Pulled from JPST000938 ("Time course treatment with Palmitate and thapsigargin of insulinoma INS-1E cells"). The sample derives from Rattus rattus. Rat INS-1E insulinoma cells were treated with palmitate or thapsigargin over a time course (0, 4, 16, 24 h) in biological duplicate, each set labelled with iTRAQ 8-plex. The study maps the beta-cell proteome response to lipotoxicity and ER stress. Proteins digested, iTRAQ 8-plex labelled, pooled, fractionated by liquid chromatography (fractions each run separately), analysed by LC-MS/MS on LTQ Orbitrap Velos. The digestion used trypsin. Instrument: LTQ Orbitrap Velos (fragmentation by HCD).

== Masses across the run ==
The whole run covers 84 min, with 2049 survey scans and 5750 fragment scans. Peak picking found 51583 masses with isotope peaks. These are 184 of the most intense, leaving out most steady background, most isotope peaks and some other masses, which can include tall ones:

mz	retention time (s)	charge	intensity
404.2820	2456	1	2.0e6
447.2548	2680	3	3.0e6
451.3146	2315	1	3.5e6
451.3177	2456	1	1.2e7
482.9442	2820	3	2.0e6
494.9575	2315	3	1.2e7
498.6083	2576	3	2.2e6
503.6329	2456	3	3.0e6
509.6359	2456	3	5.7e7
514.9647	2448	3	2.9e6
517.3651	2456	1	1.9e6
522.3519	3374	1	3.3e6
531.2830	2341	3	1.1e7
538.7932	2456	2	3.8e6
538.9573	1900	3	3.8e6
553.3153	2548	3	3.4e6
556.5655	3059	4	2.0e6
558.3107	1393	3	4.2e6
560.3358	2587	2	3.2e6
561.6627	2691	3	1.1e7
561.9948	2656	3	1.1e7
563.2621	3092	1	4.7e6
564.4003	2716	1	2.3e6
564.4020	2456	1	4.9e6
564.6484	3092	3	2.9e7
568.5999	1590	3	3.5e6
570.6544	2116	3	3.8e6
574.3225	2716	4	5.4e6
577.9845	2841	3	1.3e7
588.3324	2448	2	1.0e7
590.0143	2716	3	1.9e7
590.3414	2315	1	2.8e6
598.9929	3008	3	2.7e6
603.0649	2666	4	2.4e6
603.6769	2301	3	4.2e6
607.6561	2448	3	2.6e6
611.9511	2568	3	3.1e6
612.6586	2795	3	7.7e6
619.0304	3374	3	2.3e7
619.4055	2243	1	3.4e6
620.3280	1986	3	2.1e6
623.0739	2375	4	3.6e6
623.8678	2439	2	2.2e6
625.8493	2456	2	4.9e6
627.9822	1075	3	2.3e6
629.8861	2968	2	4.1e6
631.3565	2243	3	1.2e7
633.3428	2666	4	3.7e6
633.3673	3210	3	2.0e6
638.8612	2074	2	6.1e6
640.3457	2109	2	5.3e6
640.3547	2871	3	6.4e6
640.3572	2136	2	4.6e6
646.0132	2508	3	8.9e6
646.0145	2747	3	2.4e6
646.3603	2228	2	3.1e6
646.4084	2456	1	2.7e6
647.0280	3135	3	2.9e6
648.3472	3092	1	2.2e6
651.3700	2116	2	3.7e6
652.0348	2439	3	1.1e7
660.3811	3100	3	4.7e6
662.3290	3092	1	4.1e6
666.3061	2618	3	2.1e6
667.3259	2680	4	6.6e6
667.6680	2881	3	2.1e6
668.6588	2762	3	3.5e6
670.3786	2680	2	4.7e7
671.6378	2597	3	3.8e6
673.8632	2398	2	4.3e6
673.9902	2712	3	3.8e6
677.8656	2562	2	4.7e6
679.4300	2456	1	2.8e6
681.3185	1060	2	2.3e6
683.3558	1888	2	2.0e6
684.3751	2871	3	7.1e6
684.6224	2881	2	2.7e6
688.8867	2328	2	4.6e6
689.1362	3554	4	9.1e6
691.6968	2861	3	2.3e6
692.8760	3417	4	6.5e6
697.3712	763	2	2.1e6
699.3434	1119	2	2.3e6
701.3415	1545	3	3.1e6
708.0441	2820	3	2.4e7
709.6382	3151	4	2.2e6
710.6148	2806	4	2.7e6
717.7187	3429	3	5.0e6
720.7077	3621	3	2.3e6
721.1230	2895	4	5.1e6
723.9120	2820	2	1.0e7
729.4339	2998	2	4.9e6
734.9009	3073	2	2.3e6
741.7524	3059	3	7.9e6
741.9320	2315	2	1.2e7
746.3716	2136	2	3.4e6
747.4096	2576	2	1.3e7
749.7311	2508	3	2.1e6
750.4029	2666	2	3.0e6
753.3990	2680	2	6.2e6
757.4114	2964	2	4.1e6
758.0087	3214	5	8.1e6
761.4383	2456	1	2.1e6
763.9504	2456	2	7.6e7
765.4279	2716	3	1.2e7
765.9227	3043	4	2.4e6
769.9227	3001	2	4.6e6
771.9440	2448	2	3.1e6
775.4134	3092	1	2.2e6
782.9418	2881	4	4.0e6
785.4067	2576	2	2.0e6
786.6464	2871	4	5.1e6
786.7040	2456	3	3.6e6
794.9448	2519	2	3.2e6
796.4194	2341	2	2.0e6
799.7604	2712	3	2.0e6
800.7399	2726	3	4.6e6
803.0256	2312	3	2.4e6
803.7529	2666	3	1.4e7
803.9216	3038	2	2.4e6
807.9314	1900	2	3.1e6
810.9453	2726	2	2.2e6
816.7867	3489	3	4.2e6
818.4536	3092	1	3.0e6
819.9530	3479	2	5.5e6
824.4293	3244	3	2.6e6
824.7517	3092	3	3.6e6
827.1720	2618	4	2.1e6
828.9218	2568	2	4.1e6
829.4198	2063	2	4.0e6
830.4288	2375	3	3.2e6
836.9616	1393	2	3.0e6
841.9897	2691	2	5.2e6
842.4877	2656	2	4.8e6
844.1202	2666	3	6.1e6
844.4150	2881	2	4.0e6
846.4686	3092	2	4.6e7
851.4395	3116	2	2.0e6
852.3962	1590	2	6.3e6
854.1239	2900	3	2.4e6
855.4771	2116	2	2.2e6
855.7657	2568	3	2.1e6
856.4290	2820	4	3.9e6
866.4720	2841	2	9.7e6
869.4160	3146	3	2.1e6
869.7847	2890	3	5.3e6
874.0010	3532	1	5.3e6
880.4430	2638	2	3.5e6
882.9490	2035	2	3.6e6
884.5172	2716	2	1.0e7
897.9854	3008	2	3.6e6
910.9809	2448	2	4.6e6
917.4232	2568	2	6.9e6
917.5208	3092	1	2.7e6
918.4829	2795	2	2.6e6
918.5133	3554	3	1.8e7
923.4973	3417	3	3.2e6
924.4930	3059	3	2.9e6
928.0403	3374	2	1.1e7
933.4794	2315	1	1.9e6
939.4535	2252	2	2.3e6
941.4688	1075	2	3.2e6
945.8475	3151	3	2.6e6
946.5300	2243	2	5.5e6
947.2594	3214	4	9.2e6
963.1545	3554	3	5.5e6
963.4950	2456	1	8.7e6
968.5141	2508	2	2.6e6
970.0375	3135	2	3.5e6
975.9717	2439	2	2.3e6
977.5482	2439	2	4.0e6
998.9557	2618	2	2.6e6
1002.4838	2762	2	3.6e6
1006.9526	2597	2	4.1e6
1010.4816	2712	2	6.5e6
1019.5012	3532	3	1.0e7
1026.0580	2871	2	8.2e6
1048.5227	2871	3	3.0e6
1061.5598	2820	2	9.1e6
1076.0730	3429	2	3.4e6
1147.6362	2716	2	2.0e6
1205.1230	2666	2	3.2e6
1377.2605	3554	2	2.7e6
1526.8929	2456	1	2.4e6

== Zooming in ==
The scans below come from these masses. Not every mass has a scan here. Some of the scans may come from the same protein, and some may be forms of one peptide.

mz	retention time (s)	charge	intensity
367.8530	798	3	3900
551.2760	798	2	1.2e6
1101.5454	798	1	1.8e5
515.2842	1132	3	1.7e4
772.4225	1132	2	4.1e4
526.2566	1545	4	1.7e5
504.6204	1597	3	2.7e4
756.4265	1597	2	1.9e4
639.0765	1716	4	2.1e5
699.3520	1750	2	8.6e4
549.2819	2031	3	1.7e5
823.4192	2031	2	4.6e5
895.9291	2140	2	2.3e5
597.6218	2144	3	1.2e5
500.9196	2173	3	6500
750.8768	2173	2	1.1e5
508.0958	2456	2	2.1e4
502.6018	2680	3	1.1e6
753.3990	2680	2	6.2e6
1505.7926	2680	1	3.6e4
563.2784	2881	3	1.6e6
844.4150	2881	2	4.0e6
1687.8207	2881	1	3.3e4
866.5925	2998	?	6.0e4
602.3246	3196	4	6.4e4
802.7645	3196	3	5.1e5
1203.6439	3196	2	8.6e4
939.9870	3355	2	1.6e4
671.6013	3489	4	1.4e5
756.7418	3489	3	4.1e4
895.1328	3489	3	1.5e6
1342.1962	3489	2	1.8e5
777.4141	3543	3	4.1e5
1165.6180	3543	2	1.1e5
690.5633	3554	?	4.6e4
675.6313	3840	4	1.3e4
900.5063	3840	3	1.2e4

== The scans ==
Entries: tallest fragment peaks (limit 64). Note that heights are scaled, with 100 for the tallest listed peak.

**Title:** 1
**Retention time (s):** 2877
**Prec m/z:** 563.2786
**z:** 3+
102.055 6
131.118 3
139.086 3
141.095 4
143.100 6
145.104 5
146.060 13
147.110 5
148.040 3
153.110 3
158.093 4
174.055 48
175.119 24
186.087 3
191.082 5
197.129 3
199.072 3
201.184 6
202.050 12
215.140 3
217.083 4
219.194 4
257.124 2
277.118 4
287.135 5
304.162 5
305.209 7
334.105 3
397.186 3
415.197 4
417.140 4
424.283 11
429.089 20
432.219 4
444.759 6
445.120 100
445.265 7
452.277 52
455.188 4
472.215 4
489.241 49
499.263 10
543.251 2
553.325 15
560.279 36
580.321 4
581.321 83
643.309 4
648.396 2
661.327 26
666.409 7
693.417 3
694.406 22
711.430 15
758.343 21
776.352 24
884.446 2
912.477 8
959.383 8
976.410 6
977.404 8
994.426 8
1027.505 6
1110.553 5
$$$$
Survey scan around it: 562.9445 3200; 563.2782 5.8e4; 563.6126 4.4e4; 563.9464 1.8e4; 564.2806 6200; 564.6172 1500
Explained peaks:
| m/z | ion |
|---|---|
| 581.32 | b2 |
| 452.28 | b1 |
| 489.24 | y4 |
| 560.28 | y5 |
| 661.33 | y6 |
| 175.12 | y1 |
| 776.35 | y7 |
| 694.41 | b3 |
| 758.34 | y7-H2O |
| 553.33 | a2 |
| 424.28 | a1 |
| 977.40 | y8-NH3 |
| 912.48 | b4 |
| 994.43 | y8 |
| 305.21 | cleaved tag |
| 666.41 | a3 |
| 102.06 | imm. E |
| 976.41 | y8-H2O |
| 1027.51 | b5 |
| 304.16 | y2 |
| 287.14 | y2-NH3 |
| 472.22 | y4-NH3 |
| 158.09 | y1-NH3 |
| 432.22 | y3 |
| 415.20 | y3-NH3 |
| 217.08 | int. DT |
| 643.31 | y6-H2O |
| 186.09 | int. GQ |
| 199.07 | int. DT-H2O |
| 334.11 | int. W[Dioxidation]D |
| 257.12 | int. AGQ |
| 543.25 | y5-NH3 |
Proposed sequence: [iTRAQ8plex]-FEIW[Dioxidation]DTAGQER, 90%

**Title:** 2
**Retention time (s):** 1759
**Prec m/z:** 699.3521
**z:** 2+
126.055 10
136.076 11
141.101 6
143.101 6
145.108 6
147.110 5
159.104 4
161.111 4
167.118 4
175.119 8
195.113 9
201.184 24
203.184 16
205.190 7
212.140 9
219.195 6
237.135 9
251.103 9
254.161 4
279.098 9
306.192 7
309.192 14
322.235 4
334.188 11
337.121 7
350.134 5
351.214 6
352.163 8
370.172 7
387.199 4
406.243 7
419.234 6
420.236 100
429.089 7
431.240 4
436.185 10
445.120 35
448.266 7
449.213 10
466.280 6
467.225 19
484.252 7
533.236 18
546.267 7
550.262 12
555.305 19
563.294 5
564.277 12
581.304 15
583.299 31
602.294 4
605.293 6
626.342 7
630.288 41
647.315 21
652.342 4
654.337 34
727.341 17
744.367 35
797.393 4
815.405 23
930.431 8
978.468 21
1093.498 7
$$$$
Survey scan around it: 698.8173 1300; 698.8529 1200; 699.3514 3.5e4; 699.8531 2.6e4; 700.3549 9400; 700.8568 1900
Explained peaks: -
Proposed sequence: no peptide assigned

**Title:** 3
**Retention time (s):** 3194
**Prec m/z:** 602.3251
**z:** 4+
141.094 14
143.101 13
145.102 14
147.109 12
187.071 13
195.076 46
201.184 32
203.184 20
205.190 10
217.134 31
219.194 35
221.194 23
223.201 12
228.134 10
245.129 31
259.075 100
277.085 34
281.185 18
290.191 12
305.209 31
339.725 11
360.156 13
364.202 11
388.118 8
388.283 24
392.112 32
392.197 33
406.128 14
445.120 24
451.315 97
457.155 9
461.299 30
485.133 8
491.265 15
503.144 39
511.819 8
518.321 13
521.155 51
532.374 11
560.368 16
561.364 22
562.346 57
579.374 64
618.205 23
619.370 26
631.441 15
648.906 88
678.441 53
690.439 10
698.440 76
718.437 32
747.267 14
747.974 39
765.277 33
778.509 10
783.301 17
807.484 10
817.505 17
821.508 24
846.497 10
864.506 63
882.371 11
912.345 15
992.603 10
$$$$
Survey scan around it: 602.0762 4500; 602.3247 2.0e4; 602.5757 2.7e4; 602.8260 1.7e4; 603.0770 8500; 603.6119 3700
Explained peaks:
| m/z | ion |
|---|---|
| 259.08 | b2-H2O |
| 451.32 | y1 |
| 648.91 | y6 2+ |
| 698.44 | y7 2+ |
| 579.37 | y2 |
| 864.51 | y5 |
| 562.35 | y2-NH3 |
| 678.44 | y3 |
| 521.16 | b4 |
| 503.14 | b4-H2O |
| 747.97 | y8 2+ |
| 277.09 | b2 |
| 392.20 | int. PFF |
| 765.28 | b6 |
| 392.11 | int. M[Oxidation]ED |
| 718.44 | int. VK[iTRAQ8plex]GE |
| 217.13 | int. PF-CO |
| 305.21 | cleaved tag |
| 245.13 | int. PF |
| 619.37 | int. K[iTRAQ8plex]GE |
| 821.51 | y9 2+ |
| 618.21 | b5 |
| 561.36 | y2-H2O |
| 912.35 | b7 |
| 491.27 | int. PFFV |
| 631.44 | int. VVK[iTRAQ8plex] |
| 747.27 | b6-H2O |
| 406.13 | b3 |
| 187.07 | int. GE |
| 360.16 | int. DPF |
| 290.19 | y2 2+ |
| 532.37 | int. VK[iTRAQ8plex] |
| 339.73 | y3 2+ |
| 778.51 | int. FVVK[iTRAQ8plex] |
| 846.50 | y5-H2O |
| 228.13 | int. VQ |
| 807.48 | y4 |
| 457.16 | b4-CH4SO |
| 388.12 | b3-H2O |
Proposed sequence: [Acetyl]-SM[Oxidation]EDPFFVVK[iTRAQ8plex]GEVQK[iTRAQ8plex], 99%

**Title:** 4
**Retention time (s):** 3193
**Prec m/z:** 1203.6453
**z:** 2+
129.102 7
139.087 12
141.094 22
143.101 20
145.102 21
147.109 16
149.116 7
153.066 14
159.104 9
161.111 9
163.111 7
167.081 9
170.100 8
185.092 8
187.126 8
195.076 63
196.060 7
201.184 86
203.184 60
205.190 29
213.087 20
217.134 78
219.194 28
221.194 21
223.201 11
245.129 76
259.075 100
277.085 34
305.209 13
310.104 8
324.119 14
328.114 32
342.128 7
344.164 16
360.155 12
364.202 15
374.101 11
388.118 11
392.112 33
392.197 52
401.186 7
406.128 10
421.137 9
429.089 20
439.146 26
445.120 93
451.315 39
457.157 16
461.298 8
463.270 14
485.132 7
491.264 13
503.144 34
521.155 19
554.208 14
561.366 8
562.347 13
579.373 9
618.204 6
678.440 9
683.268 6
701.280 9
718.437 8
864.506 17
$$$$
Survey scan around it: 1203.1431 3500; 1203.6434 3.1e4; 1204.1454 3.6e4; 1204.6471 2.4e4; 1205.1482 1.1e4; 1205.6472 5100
The same neutral mass as scan 3, at another charge and at about the same time. The peaks in common include that scan's b2, b3, b4, b5, y1, y2, y3 and y5.
Explained peaks:
| m/z | ion |
|---|---|
| 259.08 | b2-H2O |
| 392.20 | int. PFF |
| 451.32 | y1 |
| 277.09 | b2 |
| 503.14 | b4-H2O |
| 392.11 | int. M[Oxidation]ED |
| 213.09 | b2-CH4SO |
| 521.16 | b4 |
| 864.51 | y5 |
| 457.16 | b4-CH4SO |
| 554.21 | b5-CH4SO |
| 305.21 | cleaved tag |
| 562.35 | y2-NH3 |
| 491.26 | int. PFFV |
| 360.16 | int. DPF |
| 388.12 | b3-H2O |
| 374.10 | int. M[Oxidation]ED-H2O |
| 406.13 | b3 |
| 579.37 | y2 |
| 678.44 | y3 |
| 701.28 | b6-CH4SO |
| 561.37 | y2-H2O |
| 718.44 | int. VK[iTRAQ8plex]GE |
| 342.13 | b3-CH4SO |
| 618.20 | b5 |
Proposed sequence: [Acetyl]-SM[Oxidation]EDPFFVVK[iTRAQ8plex]GEVQK[iTRAQ8plex], 99%

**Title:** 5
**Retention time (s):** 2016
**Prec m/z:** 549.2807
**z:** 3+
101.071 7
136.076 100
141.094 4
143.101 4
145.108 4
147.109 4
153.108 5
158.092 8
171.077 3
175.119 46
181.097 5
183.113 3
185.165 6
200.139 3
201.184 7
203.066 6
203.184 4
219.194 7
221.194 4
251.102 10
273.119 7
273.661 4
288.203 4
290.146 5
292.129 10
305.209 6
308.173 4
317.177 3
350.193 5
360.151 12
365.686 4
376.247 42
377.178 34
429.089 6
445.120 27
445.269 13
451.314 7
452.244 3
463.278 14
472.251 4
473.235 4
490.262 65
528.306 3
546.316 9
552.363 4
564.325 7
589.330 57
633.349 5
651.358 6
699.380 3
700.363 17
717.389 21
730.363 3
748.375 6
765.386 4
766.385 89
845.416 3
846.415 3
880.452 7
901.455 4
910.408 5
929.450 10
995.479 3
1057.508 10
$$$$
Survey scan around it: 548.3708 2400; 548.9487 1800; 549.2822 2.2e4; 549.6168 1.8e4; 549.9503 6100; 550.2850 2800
Explained peaks:
| m/z | ion |
|---|---|
| 136.08 | imm. Y |
| 766.39 | b5 |
| 490.26 | y4 |
| 589.33 | y5 |
| 175.12 | y1 |
| 376.25 | b1 |
| 377.18 | y3 |
| 717.39 | y6 |
| 700.36 | y6-NH3 |
| 463.28 | b2 |
| 445.27 | b2-H2O |
| 360.15 | y3-NH3 |
| 1057.51 | b7 |
| 929.45 | b6 |
| 292.13 | int. YQ |
| 546.32 | b3-H2O |
| 158.09 | y1-NH3 |
| 564.33 | b3 |
| 273.12 | y2-NH3 |
| 101.07 | imm. Q |
| 880.45 | y7 |
| 651.36 | b4 |
| 305.21 | cleaved tag |
| 748.38 | b5-H2O |
| 203.07 | int. SD |
| 633.35 | b4-H2O |
| 290.15 | y2 |
| 350.19 | y6-H2O 2+ |
| 473.24 | y4-NH3 |
| 472.25 | y4-H2O |
| 901.46 | a6 |
| 699.38 | y6-H2O |
| 995.48 | y8 |
Proposed sequence: [iTRAQ8plex]-ASTSDYQVISDR, 99%

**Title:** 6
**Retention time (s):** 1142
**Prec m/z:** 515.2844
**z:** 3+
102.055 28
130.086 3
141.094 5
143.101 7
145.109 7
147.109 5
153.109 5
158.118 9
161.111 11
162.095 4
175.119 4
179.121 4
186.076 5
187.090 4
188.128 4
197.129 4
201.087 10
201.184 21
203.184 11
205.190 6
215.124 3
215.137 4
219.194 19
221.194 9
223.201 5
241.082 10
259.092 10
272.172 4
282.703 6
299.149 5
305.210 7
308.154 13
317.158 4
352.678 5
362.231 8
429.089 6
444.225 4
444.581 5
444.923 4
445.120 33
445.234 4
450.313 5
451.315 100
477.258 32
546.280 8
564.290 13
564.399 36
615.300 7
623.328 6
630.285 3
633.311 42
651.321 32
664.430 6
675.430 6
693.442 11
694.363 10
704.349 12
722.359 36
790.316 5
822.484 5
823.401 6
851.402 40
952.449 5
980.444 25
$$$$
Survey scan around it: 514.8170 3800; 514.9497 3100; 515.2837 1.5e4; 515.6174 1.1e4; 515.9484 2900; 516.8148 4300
Explained peaks:
| m/z | ion |
|---|---|
| 451.32 | y1 |
| 633.31 | b4-H2O |
| 851.40 | b6 |
| 722.36 | b5 |
| 564.40 | y2 |
| 477.26 | b2 |
| 651.32 | b4 |
| 102.06 | imm. E |
| 980.44 | b7 |
| 564.29 | b3 |
| 704.35 | b5-H2O |
| 693.44 | y3 |
| 201.09 | int. AE |
| 694.36 | a5 |
| 259.09 | int. EE |
| 241.08 | int. EE-H2O |
| 362.23 | b1 |
| 546.28 | b3-H2O |
| 305.21 | cleaved tag |
| 623.33 | a4 |
| 823.40 | a6 |
| 675.43 | y3-H2O |
| 282.70 | y2 2+ |
| 822.48 | y4 |
| 952.45 | a7 |
Proposed sequence: [iTRAQ8plex]-GDSSAEELK[iTRAQ8plex], 99%

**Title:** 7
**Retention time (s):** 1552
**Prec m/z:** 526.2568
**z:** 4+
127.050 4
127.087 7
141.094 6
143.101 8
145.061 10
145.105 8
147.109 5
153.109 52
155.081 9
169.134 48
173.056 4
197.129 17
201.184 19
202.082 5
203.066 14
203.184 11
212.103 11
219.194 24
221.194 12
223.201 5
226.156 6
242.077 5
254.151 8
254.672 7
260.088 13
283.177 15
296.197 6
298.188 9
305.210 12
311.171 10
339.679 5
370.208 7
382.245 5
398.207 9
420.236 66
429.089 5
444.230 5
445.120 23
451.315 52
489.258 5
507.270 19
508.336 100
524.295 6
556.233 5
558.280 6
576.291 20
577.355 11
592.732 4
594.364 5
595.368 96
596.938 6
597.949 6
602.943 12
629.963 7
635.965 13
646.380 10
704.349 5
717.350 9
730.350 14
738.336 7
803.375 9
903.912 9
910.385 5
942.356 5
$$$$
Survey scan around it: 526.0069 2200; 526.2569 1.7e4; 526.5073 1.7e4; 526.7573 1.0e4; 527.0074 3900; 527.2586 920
Explained peaks: -
Proposed sequence: unidentified

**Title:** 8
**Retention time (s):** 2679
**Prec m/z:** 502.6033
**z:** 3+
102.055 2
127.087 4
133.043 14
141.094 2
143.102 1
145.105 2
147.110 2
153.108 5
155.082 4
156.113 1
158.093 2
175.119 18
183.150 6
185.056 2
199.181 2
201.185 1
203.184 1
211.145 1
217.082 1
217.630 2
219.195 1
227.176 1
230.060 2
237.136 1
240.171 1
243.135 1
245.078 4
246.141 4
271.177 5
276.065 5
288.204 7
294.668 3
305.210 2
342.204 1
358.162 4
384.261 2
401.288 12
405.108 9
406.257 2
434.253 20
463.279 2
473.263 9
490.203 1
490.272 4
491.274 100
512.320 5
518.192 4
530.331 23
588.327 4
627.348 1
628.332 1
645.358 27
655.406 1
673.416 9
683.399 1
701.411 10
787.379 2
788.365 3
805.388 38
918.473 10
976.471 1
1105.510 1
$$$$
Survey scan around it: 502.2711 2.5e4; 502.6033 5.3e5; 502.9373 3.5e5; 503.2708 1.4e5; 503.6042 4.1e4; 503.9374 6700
Explained peaks:
| m/z | ion |
|---|---|
| 491.27 | b2 |
| 805.39 | y6 |
| 645.36 | y5 |
| 530.33 | y4 |
| 434.25 | b1 |
| 175.12 | y1 |
| 133.04 | imm. C(cam) |
| 401.29 | y3 |
| 701.41 | b4 |
| 918.47 | y7 |
| 405.11 | int. C[Carbamidomethyl]DE |
| 673.42 | a4 |
| 473.26 | b2-H2O |
| 288.20 | y2 |
| 183.15 | int. PL-CO |
| 276.07 | int. C[Carbamidomethyl]D |
| 271.18 | y2-NH3 |
| 512.32 | y4-H2O |
| 245.08 | int. DE |
| 588.33 | b3 |
| 518.19 | int. LC[Carbamidomethyl]DE |
| 127.09 | int. GP-CO |
| 358.16 | int. DEL |
| 155.08 | int. GP |
| 788.37 | y6-NH3 |
| 406.26 | a1 |
| 102.06 | imm. E |
| 787.38 | y6-H2O |
| 158.09 | y1-NH3 |
| 305.21 | cleaved tag |
| 384.26 | y3-NH3 |
| 463.28 | a2 |
| 199.18 | int. LI-CO |
| 1105.51 | b7 |
| 628.33 | y5-NH3 |
| 243.14 | int. EL |
| 211.15 | int. PL |
| 217.08 | int. DE-CO |
| 683.40 | b4-H2O |
| 627.35 | y5-H2O |
| 976.47 | b6 |
| 227.18 | int. LI |
Proposed sequence: [iTRAQ8plex]-EGPLC[Carbamidomethyl]DELIR, 99%

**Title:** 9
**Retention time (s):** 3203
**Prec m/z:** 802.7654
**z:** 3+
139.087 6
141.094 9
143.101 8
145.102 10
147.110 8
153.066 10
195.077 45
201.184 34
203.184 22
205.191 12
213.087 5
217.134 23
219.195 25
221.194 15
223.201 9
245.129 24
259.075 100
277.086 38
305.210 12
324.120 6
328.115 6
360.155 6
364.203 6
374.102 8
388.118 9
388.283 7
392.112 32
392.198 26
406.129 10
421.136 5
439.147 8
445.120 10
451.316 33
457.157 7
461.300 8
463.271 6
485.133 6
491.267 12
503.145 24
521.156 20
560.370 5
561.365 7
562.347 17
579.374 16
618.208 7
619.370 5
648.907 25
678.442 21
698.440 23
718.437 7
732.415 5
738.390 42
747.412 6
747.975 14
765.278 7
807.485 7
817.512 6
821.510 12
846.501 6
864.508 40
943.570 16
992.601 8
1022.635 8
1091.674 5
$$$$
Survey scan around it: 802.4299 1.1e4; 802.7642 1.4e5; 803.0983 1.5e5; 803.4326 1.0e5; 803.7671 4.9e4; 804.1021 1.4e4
The same neutral mass as scan 4, at another charge and at about the same time. Shared peaks include that scan's b2, b3, b4, b5, y1, y2, y3 and y5.
Explained peaks:
| m/z | ion |
|---|---|
| 259.08 | b2-H2O |
| 864.51 | y5 |
| 277.09 | b2 |
| 451.32 | y1 |
| 392.11 | int. M[Oxidation]ED |
| 392.20 | int. PFF |
| 648.91 | y6 2+ |
| 245.13 | int. PF |
| 503.15 | b4-H2O |
| 217.13 | int. PF-CO |
| 698.44 | y7 2+ |
| 678.44 | y3 |
| 521.16 | b4 |
| 562.35 | y2-NH3 |
| 943.57 | y11 2+ |
| 579.37 | y2 |
| 747.98 | y8 2+ |
| 821.51 | y9 2+ |
| 305.21 | cleaved tag |
| 491.27 | int. PFFV |
| 406.13 | b3 |
| 388.12 | b3-H2O |
| 1022.64 | int. PFFVVK[iTRAQ8plex] |
| 374.10 | int. M[Oxidation]ED-H2O |
| 718.44 | int. VK[iTRAQ8plex]GE |
| 618.21 | b5 |
| 561.37 | y2-H2O |
| 457.16 | b4-CH4SO |
| 765.28 | b6 |
| 807.49 | y4 |
| 360.16 | int. DPF |
| 846.50 | y5-H2O |
| 213.09 | b2-CH4SO |
| 619.37 | int. K[iTRAQ8plex]GE |
Proposed sequence: [Acetyl]-SM[Oxidation]EDPFFVVK[iTRAQ8plex]GEVQK[iTRAQ8plex], 99%

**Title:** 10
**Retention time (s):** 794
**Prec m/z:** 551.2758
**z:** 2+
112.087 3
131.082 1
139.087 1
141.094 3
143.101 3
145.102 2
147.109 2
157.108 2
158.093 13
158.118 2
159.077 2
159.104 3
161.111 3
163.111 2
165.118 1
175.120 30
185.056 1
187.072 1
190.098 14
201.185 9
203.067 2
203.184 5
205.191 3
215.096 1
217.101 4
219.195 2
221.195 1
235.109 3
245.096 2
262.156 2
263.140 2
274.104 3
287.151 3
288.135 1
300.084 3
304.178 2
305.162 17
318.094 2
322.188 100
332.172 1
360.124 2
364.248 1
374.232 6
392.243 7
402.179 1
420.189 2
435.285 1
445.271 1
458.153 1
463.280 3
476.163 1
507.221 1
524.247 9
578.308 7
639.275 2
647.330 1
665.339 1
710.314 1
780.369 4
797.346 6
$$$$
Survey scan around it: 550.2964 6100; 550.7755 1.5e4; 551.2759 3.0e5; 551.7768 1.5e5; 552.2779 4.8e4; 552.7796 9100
Explained peaks:
| m/z | ion |
|---|---|
| 322.19 | y2 |
| 175.12 | y1 |
| 305.16 | y2-NH3 |
| 158.09 | y1-NH3 |
| 524.25 | y4 |
| 578.31 | b3 |
| 392.24 | b1 |
| 780.37 | b5 |
| 274.10 | int. ADS |
| 112.09 | imm. R-NH3 |
| 300.08 | int. DSD-H2O |
| 463.28 | b2 |
| 203.07 | int. DS |
| 159.08 | int. AD-CO |
| 318.09 | int. DSD |
| 420.19 | y3-NH3 |
| 157.11 | y1-H2O |
| 304.18 | y2-H2O |
| 639.28 | y5 |
| 665.34 | b4 |
| 445.27 | b2-H2O |
| 185.06 | int. DS-H2O |
| 364.25 | a1 |
| 435.29 | a2 |
| 710.31 | y6 |
| 187.07 | int. AD |
| 647.33 | b4-H2O |
| 507.22 | y4-NH3 |
Proposed sequence: [iTRAQ8plex]-SADSDFR, 99%

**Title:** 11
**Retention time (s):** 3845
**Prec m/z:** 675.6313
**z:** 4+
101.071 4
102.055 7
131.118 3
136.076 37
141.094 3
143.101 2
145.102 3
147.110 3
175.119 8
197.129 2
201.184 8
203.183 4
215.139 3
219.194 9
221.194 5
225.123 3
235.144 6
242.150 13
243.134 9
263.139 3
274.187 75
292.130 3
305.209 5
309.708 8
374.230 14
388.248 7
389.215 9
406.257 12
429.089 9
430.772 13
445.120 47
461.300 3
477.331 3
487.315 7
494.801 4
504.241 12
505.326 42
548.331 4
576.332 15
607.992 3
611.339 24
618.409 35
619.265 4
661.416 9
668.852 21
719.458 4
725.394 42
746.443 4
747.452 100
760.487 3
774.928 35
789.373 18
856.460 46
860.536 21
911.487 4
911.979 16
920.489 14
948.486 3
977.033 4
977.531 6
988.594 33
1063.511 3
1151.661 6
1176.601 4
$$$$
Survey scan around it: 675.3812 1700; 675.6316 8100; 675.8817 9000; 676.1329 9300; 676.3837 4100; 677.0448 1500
Explained peaks:
| m/z | ion |
|---|---|
| 747.45 | b4 |
| 274.19 | y2 |
| 856.46 | y12 2+ |
| 725.39 | y10 2+ |
| 505.33 | b2 |
| 136.08 | imm. Y |
| 618.41 | b3 |
| 774.93 | y11 2+ |
| 988.59 | b6 |
| 611.34 | y8 2+ |
| 860.54 | b5 |
| 668.85 | y9 2+ |
| 789.37 | y7 |
| 911.98 | y13-NH3 2+ |
| 920.49 | y13 2+ |
| 242.15 | int. LQ |
| 504.24 | y4 |
| 406.26 | b1 |
| 661.42 | int. LDK[iTRAQ8plex] |
| 243.13 | int. LE |
| 389.22 | y3 |
| 175.12 | y1 |
| 487.32 | b2-H2O |
| 102.06 | imm. E |
| 235.14 | int. YV-CO |
| 1151.66 | b7 |
| 977.53 | y14 2+ M+1 |
| 305.21 | cleaved tag |
| 101.07 | imm. Q |
| 977.03 | y14 2+ |
| 619.27 | y5 |
| 548.33 | int. DK[iTRAQ8plex] |
| 719.46 | a4 |
| 911.49 | y13-H2O 2+ |
| 263.14 | int. YV |
| 215.14 | int. LE-CO |
| 477.33 | a2 |
| 225.12 | int. LE-H2O |
| 760.49 | int. VLDK[iTRAQ8plex] |
| 292.13 | int. QY |
Proposed sequence: [iTRAQ8plex]-TVLELQYVLDK[iTRAQ8plex]LGDDDVR, 99%

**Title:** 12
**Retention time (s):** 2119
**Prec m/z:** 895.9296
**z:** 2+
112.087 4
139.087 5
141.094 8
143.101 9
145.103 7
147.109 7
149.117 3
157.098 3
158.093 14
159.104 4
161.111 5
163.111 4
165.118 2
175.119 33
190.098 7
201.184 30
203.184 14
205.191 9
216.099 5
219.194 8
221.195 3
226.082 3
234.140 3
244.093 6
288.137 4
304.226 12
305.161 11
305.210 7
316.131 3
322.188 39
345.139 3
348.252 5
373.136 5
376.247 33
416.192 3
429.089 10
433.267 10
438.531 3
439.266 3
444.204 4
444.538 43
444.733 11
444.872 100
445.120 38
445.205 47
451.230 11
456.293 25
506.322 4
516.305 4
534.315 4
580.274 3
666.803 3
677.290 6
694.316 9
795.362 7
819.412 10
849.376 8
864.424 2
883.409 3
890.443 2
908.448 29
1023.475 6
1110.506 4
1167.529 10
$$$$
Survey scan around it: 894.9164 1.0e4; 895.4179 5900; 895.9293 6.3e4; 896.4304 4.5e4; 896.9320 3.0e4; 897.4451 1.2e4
Explained peaks:
| m/z | ion |
|---|---|
| 322.19 | y2 |
| 175.12 | y1 |
| 376.25 | b1 |
| 908.45 | y7 |
| 158.09 | y1-NH3 |
| 451.23 | y3 |
| 305.16 | y2-NH3 |
| 819.41 | b6-CH4SO |
| 433.27 | b2 |
| 694.32 | y5 |
| 305.21 | cleaved tag |
| 795.36 | y6 |
| 1023.48 | y8 |
| 677.29 | y5-NH3 |
| 373.14 | int. NEE |
| 348.25 | a1 |
| 516.31 | b3-H2O |
| 534.32 | b3 |
| 506.32 | a3 |
| 1110.51 | y9 |
| 112.09 | imm. R-NH3 |
| 444.20 | int. DLTN |
| 345.14 | int. TNE |
| 580.27 | y4 |
| 883.41 | b6 |
| 890.44 | y7-H2O |
Proposed sequence: [iTRAQ8plex]-AGTM[Oxidation]SDLTNEEFR, 99%

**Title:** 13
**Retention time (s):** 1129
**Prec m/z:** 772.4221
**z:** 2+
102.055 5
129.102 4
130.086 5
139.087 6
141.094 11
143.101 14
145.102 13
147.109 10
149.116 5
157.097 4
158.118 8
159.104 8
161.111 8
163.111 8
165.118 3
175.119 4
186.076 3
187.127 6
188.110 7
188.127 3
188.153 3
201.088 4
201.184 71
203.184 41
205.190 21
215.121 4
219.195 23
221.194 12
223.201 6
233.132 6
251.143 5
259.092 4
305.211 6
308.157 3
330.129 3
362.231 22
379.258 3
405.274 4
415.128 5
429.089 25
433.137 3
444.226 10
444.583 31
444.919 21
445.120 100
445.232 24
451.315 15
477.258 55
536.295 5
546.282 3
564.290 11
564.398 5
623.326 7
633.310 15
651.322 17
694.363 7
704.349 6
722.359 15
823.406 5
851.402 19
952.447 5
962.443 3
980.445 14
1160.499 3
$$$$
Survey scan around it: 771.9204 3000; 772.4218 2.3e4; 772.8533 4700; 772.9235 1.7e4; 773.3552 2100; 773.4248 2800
The same neutral mass as scan 6, at another charge and at about the same time. The peaks in common include that scan's b2, b3, b4, b5, b6, b7, y1 and y2.
Explained peaks:
| m/z | ion |
|---|---|
| 477.26 | b2 |
| 362.23 | b1 |
| 851.40 | b6 |
| 651.32 | b4 |
| 451.32 | y1 |
| 633.31 | b4-H2O |
| 722.36 | b5 |
| 980.45 | b7 |
| 564.29 | b3 |
| 623.33 | a4 |
| 694.36 | a5 |
| 704.35 | b5-H2O |
| 305.21 | cleaved tag |
| 823.41 | a6 |
| 564.40 | y2 |
| 952.45 | a7 |
| 102.06 | imm. E |
| 536.30 | a3 |
| 330.13 | int. AEE |
| 546.28 | b3-H2O |
| 962.44 | b7-H2O |
Proposed sequence: [iTRAQ8plex]-GDSSAEELK[iTRAQ8plex], 99%

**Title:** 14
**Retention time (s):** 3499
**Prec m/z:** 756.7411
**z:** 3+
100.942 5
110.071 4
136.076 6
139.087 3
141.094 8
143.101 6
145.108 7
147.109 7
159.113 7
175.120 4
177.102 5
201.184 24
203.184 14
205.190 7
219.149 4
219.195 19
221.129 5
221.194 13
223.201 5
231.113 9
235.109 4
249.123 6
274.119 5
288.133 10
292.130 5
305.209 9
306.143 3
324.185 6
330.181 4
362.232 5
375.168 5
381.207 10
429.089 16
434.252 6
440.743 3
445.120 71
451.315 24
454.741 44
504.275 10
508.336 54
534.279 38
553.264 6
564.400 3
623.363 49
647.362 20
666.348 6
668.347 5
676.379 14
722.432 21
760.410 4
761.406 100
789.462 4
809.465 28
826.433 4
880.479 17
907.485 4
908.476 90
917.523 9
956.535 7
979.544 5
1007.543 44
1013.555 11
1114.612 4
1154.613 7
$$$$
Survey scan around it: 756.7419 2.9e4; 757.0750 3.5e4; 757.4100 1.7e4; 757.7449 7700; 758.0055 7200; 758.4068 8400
Explained peaks:
| m/z | ion |
|---|---|
| 761.41 | b5 |
| 908.48 | b6 |
| 508.34 | y2 |
| 623.36 | y3 |
| 1007.54 | b7 |
| 534.28 | b3 |
| 809.47 | y5 |
| 451.32 | y1 |
| 722.43 | y4 |
| 647.36 | b4 |
| 880.48 | a6 |
| 1013.56 | y7 |
| 288.13 | int. FTG-H2O |
| 305.21 | cleaved tag |
| 231.11 | int. FT-H2O |
| 1154.61 | b8 |
| 956.54 | y6 |
| 249.12 | int. FT |
| 274.12 | int. GFS-H2O |
| 979.54 | a7 |
| 221.13 | int. FT-CO |
| 292.13 | int. GFS |
| 362.23 | b1 |
| 1114.61 | y8 |
| 235.11 | int. FS |
| 306.14 | int. FTG |
Proposed sequence: [iTRAQ8plex]-GGDINFVFTGFSVN[Deamidated]GK[iTRAQ8plex], 99%

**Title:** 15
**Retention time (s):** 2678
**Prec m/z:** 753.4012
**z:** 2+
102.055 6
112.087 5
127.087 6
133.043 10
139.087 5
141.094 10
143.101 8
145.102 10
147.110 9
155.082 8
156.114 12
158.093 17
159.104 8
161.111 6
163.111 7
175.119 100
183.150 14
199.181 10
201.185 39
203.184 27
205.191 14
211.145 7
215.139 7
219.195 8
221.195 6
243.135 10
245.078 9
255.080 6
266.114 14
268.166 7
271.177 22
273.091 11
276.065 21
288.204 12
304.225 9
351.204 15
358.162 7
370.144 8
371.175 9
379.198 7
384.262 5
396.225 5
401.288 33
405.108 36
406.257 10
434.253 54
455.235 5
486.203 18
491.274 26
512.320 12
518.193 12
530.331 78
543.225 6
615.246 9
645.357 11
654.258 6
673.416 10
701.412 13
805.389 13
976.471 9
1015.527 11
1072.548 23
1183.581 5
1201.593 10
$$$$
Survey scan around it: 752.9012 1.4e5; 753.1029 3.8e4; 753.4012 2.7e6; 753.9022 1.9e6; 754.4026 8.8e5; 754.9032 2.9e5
The same neutral mass as scan 8, in a different charge state and at about the same time. Shared peaks include that scan's b4, b6, y1, y2, y3, y4, y5 and y6.
Explained peaks:
| m/z | ion |
|---|---|
| 175.12 | y1 |
| 530.33 | y4 |
| 434.25 | b1 |
| 405.11 | int. C[Carbamidomethyl]DE |
| 401.29 | y3 |
| 491.27 | b2 |
| 1072.55 | y9 |
| 271.18 | y2-NH3 |
| 276.07 | int. C[Carbamidomethyl]D |
| 486.20 | int. PLC[Carbamidomethyl]D |
| 158.09 | y1-NH3 |
| 183.15 | int. PL-CO |
| 805.39 | y6 |
| 701.41 | b4 |
| 288.20 | y2 |
| 512.32 | y4-H2O |
| 518.19 | int. LC[Carbamidomethyl]DE |
| 645.36 | y5 |
| 1015.53 | y8 |
| 133.04 | imm. C(cam) |
| 406.26 | a1 |
| 243.14 | int. EL |
| 673.42 | a4 |
| 245.08 | int. DE |
| 976.47 | b6 |
| 371.18 | int. PLC[Carbamidomethyl] |
| 615.25 | int. PLC[Carbamidomethyl]DE |
| 155.08 | int. GP |
| 211.15 | int. PL |
| 358.16 | int. DEL |
| 215.14 | int. EL-CO |
| 268.17 | int. GPL |
| 127.09 | int. GP-CO |
| 102.06 | imm. E |
| 112.09 | imm. R-NH3 |
| 384.26 | y3-NH3 |
Proposed sequence: [iTRAQ8plex]-EGPLC[Carbamidomethyl]DELIR, 99%

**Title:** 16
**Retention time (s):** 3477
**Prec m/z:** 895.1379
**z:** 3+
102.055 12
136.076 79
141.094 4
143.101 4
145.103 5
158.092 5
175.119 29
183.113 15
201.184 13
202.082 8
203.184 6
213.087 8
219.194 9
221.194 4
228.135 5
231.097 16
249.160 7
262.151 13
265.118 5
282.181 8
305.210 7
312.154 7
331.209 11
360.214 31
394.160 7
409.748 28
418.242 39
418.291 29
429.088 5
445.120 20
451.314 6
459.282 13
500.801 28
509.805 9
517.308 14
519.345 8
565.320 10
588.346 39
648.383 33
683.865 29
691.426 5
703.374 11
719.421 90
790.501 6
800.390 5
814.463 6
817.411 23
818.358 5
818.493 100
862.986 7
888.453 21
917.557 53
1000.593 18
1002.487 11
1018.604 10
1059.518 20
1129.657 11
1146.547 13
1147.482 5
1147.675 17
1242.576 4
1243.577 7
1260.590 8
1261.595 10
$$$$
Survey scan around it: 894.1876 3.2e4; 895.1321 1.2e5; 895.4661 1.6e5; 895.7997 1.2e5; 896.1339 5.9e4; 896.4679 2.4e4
Explained peaks:
| m/z | ion |
|---|---|
| 818.49 | b5 |
| 719.42 | b4 |
| 136.08 | imm. Y |
| 917.56 | b6 |
| 418.24 | y4 |
| 588.35 | y6 |
| 648.38 | b3 |
| 418.29 | b1 |
| 175.12 | y1 |
| 817.41 | y8 |
| 888.45 | y9 |
| 1059.52 | y11 |
| 1000.59 | b7-H2O |
| 231.10 | int. TE |
| 517.31 | y5 |
| 1146.55 | y12 |
| 102.06 | imm. E |
| 1002.49 | y10 |
| 703.37 | y7 |
| 331.21 | y3 |
| 1261.60 | y13 M+1 |
| 1018.60 | b7 |
| 1260.59 | y13 |
| 519.35 | b2 |
| 213.09 | int. TE-H2O |
| 202.08 | int. NS |
| 1243.58 | y13-NH3 |
| 305.21 | cleaved tag |
| 394.16 | int. TEY |
| 790.50 | a5 |
| 158.09 | y1-NH3 |
| 228.14 | int. LN |
| 800.39 | y8-NH3 |
| 691.43 | a4 |
| 1242.58 | y13-H2O |
Proposed sequence: [iTRAQ8plex]-LTEAVVTEYLNSGNANDAVSGVR, 90%

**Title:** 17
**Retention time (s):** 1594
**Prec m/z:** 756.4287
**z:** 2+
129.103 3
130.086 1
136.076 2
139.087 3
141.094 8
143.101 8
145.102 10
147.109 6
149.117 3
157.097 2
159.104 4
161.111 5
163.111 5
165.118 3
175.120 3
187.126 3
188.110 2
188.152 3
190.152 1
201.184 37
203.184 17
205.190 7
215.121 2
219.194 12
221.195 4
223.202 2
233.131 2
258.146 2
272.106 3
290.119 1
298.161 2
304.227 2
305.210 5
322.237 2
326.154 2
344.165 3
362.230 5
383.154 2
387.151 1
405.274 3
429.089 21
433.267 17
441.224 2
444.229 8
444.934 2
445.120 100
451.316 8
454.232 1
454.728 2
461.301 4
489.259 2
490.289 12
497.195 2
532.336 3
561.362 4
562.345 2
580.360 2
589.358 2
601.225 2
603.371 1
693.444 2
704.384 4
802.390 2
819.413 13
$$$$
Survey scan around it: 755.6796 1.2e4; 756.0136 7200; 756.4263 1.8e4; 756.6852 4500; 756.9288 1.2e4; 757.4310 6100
Explained peaks:
| m/z | ion |
|---|---|
| 433.27 | b1 |
| 819.41 | b5 |
| 490.29 | b2 |
| 451.32 | y1 |
| 305.21 | cleaved tag |
| 704.38 | b4 |
| 561.36 | a3 |
| 405.27 | a1 |
| 693.44 | y3 |
| 589.36 | b3 |
| 580.36 | y2 |
| 802.39 | b5-NH3 |
| 562.35 | y2-H2O |
Proposed sequence: [iTRAQ8plex]-QGVDDIEK[iTRAQ8plex], 99%

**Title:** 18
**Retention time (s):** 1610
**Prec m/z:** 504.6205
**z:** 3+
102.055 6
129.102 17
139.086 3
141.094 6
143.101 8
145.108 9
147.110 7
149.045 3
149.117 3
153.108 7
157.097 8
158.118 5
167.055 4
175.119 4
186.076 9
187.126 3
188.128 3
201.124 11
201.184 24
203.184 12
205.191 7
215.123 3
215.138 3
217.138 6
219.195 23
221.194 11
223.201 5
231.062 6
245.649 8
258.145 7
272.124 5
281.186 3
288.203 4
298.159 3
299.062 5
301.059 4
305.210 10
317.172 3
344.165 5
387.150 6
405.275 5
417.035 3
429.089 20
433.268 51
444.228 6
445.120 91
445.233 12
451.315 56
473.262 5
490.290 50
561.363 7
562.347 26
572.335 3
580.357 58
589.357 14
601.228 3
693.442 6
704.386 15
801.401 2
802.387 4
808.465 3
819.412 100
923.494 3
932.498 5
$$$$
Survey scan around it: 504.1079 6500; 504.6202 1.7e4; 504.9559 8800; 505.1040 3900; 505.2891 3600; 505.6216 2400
Same neutral mass as scan 17, at another charge and at about the same time. The peaks in common include scan 17's b1, b2, b3, b4, b5, y1, y2 and y3.
Explained peaks:
| m/z | ion |
|---|---|
| 819.41 | b5 |
| 580.36 | y2 |
| 451.32 | y1 |
| 433.27 | b1 |
| 490.29 | b2 |
| 562.35 | y2-H2O |
| 129.10 | int. GV-CO |
| 704.39 | b4 |
| 589.36 | b3 |
| 305.21 | cleaved tag |
| 157.10 | int. GV |
| 561.36 | a3 |
| 693.44 | y3 |
| 102.06 | imm. E |
| 387.15 | int. GVDD |
| 231.06 | int. DD |
| 405.28 | a1 |
| 932.50 | b6 |
| 272.12 | int. GVD |
| 473.26 | b2-NH3 |
| 802.39 | b5-NH3 |
| 923.49 | y5 |
| 808.47 | y4 |
| 572.34 | b3-NH3 |
| 801.40 | b5-H2O |
Proposed sequence: [iTRAQ8plex]-QGVDDIEK[iTRAQ8plex], 99%

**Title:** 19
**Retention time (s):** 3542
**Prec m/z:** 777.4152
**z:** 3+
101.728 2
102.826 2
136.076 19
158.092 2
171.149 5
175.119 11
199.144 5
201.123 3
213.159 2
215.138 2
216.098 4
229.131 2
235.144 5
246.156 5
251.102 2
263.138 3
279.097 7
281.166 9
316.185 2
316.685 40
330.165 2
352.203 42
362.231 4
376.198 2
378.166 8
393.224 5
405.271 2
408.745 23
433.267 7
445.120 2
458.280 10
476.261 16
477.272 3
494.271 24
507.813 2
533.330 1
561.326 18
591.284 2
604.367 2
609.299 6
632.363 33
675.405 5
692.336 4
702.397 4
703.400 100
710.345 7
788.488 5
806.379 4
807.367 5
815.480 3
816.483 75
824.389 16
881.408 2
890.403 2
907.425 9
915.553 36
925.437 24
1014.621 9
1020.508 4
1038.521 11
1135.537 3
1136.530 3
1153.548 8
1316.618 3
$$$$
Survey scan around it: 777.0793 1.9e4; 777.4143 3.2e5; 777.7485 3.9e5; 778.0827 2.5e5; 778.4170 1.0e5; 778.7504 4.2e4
Explained peaks:
| m/z | ion |
|---|---|
| 703.40 | b5 |
| 816.48 | b6 |
| 915.55 | b7 |
| 632.36 | b4 |
| 494.27 | y4 |
| 925.44 | y8 |
| 136.08 | imm. Y |
| 561.33 | b3 |
| 824.39 | y7 |
| 476.26 | y4-H2O |
| 175.12 | y1 |
| 1038.52 | y9 |
| 1014.62 | b8 |
| 907.43 | y8-H2O |
| 1153.55 | y10 |
| 378.17 | int. VYD |
| 433.27 | b2 |
| 710.35 | y6 |
| 279.10 | int. YD |
| 609.30 | y5 |
| 807.37 | y7-NH3 |
| 171.15 | int. VV-CO |
| 675.41 | a5 |
| 246.16 | y2 |
| 393.22 | y3 |
| 199.14 | int. VV |
| 235.14 | int. VY-CO |
| 788.49 | a6 |
| 806.38 | y7-H2O |
| 692.34 | y6-H2O |
| 362.23 | b1 |
| 1020.51 | y9-H2O |
| 216.10 | int. TN |
| 1136.53 | y10-NH3 |
| 1135.54 | y10-H2O |
| 1316.62 | y11 |
| 477.27 | y4-H2O M+1 |
| 263.14 | int. VY |
| 604.37 | a4 |
| 213.16 | int. IV |
| 229.13 | y2-NH3 |
| 215.14 | int. IT |
| 251.10 | int. YD-CO |
| 158.09 | y1-NH3 |
| 405.27 | a2 |
| 591.28 | y5-H2O |
| 330.17 | int. DIT |
| 376.20 | y3-NH3 |
| 533.33 | a3 |
Proposed sequence: [iTRAQ8plex]-GAQAAIVVYDITNTDTFAR, 99%

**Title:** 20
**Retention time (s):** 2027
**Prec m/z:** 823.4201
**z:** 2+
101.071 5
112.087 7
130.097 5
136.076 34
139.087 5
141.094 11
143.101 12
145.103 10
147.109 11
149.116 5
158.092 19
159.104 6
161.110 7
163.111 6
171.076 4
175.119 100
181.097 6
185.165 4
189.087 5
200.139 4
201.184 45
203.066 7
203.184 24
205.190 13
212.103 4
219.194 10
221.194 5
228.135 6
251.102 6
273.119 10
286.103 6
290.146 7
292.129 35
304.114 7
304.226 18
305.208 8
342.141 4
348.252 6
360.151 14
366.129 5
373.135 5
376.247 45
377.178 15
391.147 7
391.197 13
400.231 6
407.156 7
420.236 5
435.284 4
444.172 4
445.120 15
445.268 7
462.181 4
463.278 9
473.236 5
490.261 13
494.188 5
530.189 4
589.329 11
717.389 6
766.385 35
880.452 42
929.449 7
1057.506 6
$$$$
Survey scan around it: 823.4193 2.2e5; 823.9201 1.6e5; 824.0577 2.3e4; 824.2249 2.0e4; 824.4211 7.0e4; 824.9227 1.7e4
The same neutral mass as scan 5, at another charge and at about the same time. Recurring here: that scan's b7, y1, y2, y3, y4, y5, y6 and y7.
Explained peaks:
| m/z | ion |
|---|---|
| 175.12 | y1 |
| 376.25 | b1 |
| 880.45 | y7 |
| 766.39 | b5 |
| 292.13 | int. YQ |
| 136.08 | imm. Y |
| 158.09 | y1-NH3 |
| 377.18 | y3 |
| 360.15 | y3-NH3 |
| 490.26 | y4 |
| 391.20 | int. YQV |
| 589.33 | y5 |
| 273.12 | y2-NH3 |
| 463.28 | b2 |
| 305.21 | cleaved tag |
| 203.07 | int. SD |
| 445.27 | b2-H2O |
| 290.15 | y2 |
| 929.45 | b6 |
| 304.11 | int. TSD |
| 407.16 | int. DYQ |
| 391.15 | int. STSD |
| 112.09 | imm. R-NH3 |
| 228.14 | int. QV |
| 1057.51 | b7 |
| 348.25 | a1 |
| 717.39 | y6 |
| 286.10 | int. TSD-H2O |
| 494.19 | int. SDYQ |
| 101.07 | imm. Q |
| 366.13 | int. SDY |
| 189.09 | int. ST |
| 473.24 | y4-NH3 |
| 200.14 | int. QV-CO |
| 435.28 | a2 |
| 171.08 | int. ST-H2O |
Proposed sequence: [iTRAQ8plex]-ASTSDYQVISDR, 99%

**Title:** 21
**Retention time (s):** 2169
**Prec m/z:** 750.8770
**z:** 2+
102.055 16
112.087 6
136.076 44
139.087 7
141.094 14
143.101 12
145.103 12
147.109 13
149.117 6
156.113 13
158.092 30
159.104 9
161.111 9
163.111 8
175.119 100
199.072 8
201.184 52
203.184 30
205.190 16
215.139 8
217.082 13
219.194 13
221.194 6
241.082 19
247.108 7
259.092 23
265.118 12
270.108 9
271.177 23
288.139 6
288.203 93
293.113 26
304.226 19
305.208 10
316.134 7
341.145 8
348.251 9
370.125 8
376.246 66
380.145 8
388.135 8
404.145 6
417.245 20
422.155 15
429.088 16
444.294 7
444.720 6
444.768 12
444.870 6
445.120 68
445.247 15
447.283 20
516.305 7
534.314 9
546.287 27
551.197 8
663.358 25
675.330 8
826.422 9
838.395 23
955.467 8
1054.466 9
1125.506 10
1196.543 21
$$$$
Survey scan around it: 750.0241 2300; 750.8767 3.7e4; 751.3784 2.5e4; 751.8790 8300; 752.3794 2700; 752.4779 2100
Explained peaks:
| m/z | ion |
|---|---|
| 175.12 | y1 |
| 288.20 | y2 |
| 376.25 | b1 |
| 136.08 | imm. Y |
| 158.09 | y1-NH3 |
| 546.29 | y4 |
| 293.11 | int. EY |
| 663.36 | b4 |
| 259.09 | int. EE |
| 838.40 | y6 |
| 271.18 | y2-NH3 |
| 417.25 | y3 |
| 447.28 | b2 |
| 241.08 | int. EE-H2O |
| 102.06 | imm. E |
| 422.16 | int. EYE |
| 217.08 | int. SE |
| 265.12 | int. EY-CO |
| 1125.51 | y9 |
| 305.21 | cleaved tag |
| 348.25 | a1 |
| 534.31 | b3 |
| 1054.47 | y8 |
| 826.42 | b5 |
| 380.15 | int. SEY |
| 199.07 | int. SE-H2O |
| 370.13 | int. EEE-H2O |
| 955.47 | b6 |
| 551.20 | int. EYEE |
| 675.33 | y5 |
| 388.14 | int. EEE |
| 516.31 | b3-H2O |
| 404.15 | int. EYE-H2O |
| 112.09 | imm. R-NH3 |
Proposed sequence: [iTRAQ8plex]-AASEYEEEIR, 99%

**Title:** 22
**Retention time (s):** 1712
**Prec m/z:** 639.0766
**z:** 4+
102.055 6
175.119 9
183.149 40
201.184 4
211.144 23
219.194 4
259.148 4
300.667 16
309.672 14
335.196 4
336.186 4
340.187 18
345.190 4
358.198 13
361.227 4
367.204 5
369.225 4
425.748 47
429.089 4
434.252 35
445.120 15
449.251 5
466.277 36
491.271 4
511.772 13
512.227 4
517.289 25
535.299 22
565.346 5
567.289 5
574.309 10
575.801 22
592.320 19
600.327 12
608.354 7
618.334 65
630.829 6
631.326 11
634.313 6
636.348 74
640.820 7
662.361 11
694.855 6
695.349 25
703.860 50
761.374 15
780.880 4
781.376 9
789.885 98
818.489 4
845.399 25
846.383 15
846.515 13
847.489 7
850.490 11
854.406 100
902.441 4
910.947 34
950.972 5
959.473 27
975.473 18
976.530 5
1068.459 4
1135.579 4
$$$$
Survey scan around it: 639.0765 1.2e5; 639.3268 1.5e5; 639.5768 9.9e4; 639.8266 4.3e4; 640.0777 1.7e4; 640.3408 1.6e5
Explained peaks:
| m/z | ion |
|---|---|
| 854.41 | y15 2+ |
| 789.89 | y14 2+ |
| 636.35 | b3 |
| 618.33 | b3-H2O |
| 703.86 | y12 2+ |
| 425.75 | y7 2+ |
| 183.15 | int. PL-CO |
| 466.28 | y4 |
| 434.25 | b1 |
| 910.95 | y16 2+ |
| 959.47 | y17 2+ |
| 695.35 | y12-NH3 2+ |
| 517.29 | b2-H2O |
| 845.40 | y15-H2O 2+ |
| 211.14 | int. PL |
| 575.80 | y10 2+ |
| 535.30 | b2 |
| 340.19 | int. PLE |
| 761.37 | y13 2+ |
| 511.77 | y9 2+ |
| 850.49 | y7 |
| 781.38 | y14-NH3 2+ |
| 175.12 | y1 |
| 608.35 | a3 |
| 102.06 | imm. E |
| 630.83 | y11-H2O 2+ |
| 694.86 | y12-H2O 2+ |
| 565.35 | y5 |
| 449.25 | y4-NH3 |
| 567.29 | y10-NH3 2+ |
| 780.88 | y14-H2O 2+ |
| 361.23 | y6 2+ |
| 512.23 | int. PLEGD |
| 902.44 | y16-NH3 2+ |
| 369.23 | y3 |
Proposed sequence: [iTRAQ8plex]-ETTPLEGDQQQGDERVPPPR, 99%

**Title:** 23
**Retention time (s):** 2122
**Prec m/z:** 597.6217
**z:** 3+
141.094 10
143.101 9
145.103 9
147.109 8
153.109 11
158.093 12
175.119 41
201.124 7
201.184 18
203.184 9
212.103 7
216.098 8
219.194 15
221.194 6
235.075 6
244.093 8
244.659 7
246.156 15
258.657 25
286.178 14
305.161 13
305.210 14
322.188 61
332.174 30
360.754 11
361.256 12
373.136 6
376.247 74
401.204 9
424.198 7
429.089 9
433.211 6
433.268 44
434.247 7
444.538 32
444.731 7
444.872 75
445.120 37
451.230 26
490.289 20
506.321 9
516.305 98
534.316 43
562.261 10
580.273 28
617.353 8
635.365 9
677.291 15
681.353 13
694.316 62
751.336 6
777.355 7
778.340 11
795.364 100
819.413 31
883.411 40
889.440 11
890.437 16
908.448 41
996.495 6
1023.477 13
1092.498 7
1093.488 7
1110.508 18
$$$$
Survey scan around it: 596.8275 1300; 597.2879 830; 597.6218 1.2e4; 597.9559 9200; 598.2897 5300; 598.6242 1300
Same neutral mass as scan 12, in a different charge state and at about the same time. The peaks in common include that scan's y2, y3, y4, y5, y6, y7, y8 and y9.
Explained peaks:
| m/z | ion |
|---|---|
| 795.36 | y6 |
| 516.31 | b3-H2O |
| 376.25 | b1 |
| 694.32 | y5 |
| 322.19 | y2 |
| 433.27 | b2 |
| 534.32 | b3 |
| 908.45 | y7 |
| 175.12 | y1 |
| 883.41 | b6 |
| 819.41 | b6-CH4SO |
| 580.27 | y4 |
| 451.23 | y3 |
| 1110.51 | y9 |
| 890.44 | y7-H2O |
| 677.29 | y5-NH3 |
| 305.21 | cleaved tag |
| 1023.48 | y8 |
| 305.16 | y2-NH3 |
| 681.35 | b4 |
| 158.09 | y1-NH3 |
| 778.34 | y6-NH3 |
| 562.26 | y4-H2O |
| 506.32 | a3 |
| 244.09 | int. NE |
| 216.10 | int. TN |
| 617.35 | b4-CH4SO |
| 1092.50 | y9-H2O |
| 777.36 | y6-H2O |
| 1093.49 | y9-NH3 |
| 373.14 | int. NEE |
| 235.08 | int. M[Oxidation]S |
| 996.50 | b7 |
Proposed sequence: [iTRAQ8plex]-AGTM[Oxidation]SDLTNEEFR, 99%

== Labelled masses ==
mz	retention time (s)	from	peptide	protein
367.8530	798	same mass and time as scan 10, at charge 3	[iTRAQ8plex]-SADSDFR	Ranbp2
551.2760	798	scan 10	[iTRAQ8plex]-SADSDFR	Ranbp2
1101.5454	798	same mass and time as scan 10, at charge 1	[iTRAQ8plex]-SADSDFR	Ranbp2
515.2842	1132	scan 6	[iTRAQ8plex]-GDSSAEELK[iTRAQ8plex]	Rpl13
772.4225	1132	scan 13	[iTRAQ8plex]-GDSSAEELK[iTRAQ8plex]	Rpl13
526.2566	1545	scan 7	not assigned	-
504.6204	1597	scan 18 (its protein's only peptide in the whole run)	[iTRAQ8plex]-QGVDDIEK[iTRAQ8plex]	Map1b (rests on one peptide)
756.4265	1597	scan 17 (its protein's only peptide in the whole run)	[iTRAQ8plex]-QGVDDIEK[iTRAQ8plex]	Map1b (rests on one peptide)
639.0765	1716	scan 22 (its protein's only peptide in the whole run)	[iTRAQ8plex]-ETTPLEGDQQQGDERVPPPR	Ybx2 (rests on one peptide)
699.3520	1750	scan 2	not assigned	-
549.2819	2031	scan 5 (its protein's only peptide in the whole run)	[iTRAQ8plex]-ASTSDYQVISDR	Nup35 (rests on one peptide)
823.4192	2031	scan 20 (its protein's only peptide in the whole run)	[iTRAQ8plex]-ASTSDYQVISDR	Nup35 (rests on one peptide)
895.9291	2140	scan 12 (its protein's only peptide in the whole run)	[iTRAQ8plex]-AGTM[Oxidation]SDLTNEEFR	C7h8orf33 (rests on one peptide)
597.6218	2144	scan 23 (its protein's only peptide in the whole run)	[iTRAQ8plex]-AGTM[Oxidation]SDLTNEEFR	C7h8orf33 (rests on one peptide)
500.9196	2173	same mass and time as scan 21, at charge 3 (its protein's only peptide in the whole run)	[iTRAQ8plex]-AASEYEEEIR	Slmap (rests on one peptide)
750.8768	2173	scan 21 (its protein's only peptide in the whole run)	[iTRAQ8plex]-AASEYEEEIR	Slmap (rests on one peptide)
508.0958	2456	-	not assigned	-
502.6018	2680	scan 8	[iTRAQ8plex]-EGPLC[Carbamidomethyl]DELIR	Eftud2
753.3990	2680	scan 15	[iTRAQ8plex]-EGPLC[Carbamidomethyl]DELIR	Eftud2
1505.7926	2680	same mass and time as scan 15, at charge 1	[iTRAQ8plex]-EGPLC[Carbamidomethyl]DELIR	Eftud2
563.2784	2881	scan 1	[iTRAQ8plex]-FEIW[Dioxidation]DTAGQER	Rab5c
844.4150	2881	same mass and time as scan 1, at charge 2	[iTRAQ8plex]-FEIW[Dioxidation]DTAGQER	Rab5c
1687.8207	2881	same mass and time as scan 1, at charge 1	[iTRAQ8plex]-FEIW[Dioxidation]DTAGQER	Rab5c
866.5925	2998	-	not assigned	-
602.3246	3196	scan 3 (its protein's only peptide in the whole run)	[Acetyl]-SM[Oxidation]EDPFFVVK[iTRAQ8plex]GEVQK[iTRAQ8plex]	Stx6 (rests on one peptide)
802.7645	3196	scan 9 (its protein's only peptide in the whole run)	[Acetyl]-SM[Oxidation]EDPFFVVK[iTRAQ8plex]GEVQK[iTRAQ8plex]	Stx6 (rests on one peptide)
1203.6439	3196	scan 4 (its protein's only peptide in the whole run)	[Acetyl]-SM[Oxidation]EDPFFVVK[iTRAQ8plex]GEVQK[iTRAQ8plex]	Stx6 (rests on one peptide)
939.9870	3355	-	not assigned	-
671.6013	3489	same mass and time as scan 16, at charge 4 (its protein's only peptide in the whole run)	[iTRAQ8plex]-LTEAVVTEYLNSGNANDAVSGVR	Eif4g2 (rests on one peptide)
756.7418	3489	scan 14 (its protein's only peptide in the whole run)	[iTRAQ8plex]-GGDINFVFTGFSVN[Deamidated]GK[iTRAQ8plex]	Nomo1 (rests on one peptide)
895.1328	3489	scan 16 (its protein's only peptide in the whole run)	[iTRAQ8plex]-LTEAVVTEYLNSGNANDAVSGVR	Eif4g2 (rests on one peptide)
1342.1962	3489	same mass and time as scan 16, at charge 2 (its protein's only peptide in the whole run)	[iTRAQ8plex]-LTEAVVTEYLNSGNANDAVSGVR	Eif4g2 (rests on one peptide)
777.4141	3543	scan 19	[iTRAQ8plex]-GAQAAIVVYDITNTDTFAR	Rab5c
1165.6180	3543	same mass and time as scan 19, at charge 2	[iTRAQ8plex]-GAQAAIVVYDITNTDTFAR	Rab5c
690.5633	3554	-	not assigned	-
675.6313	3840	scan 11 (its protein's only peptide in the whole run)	[iTRAQ8plex]-TVLELQYVLDK[iTRAQ8plex]LGDDDVR	Caprin1 (rests on one peptide)
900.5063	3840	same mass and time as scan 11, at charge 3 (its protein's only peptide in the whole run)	[iTRAQ8plex]-TVLELQYVLDK[iTRAQ8plex]LGDDDVR	Caprin1 (rests on one peptide)

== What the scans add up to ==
- Scans 1 and 19: 2 peptides of small monomeric GTPase (Rab5c, F7ERX6, Rattus norvegicus). These scans cover residues 72-82 and 93-111 of its 216 residues.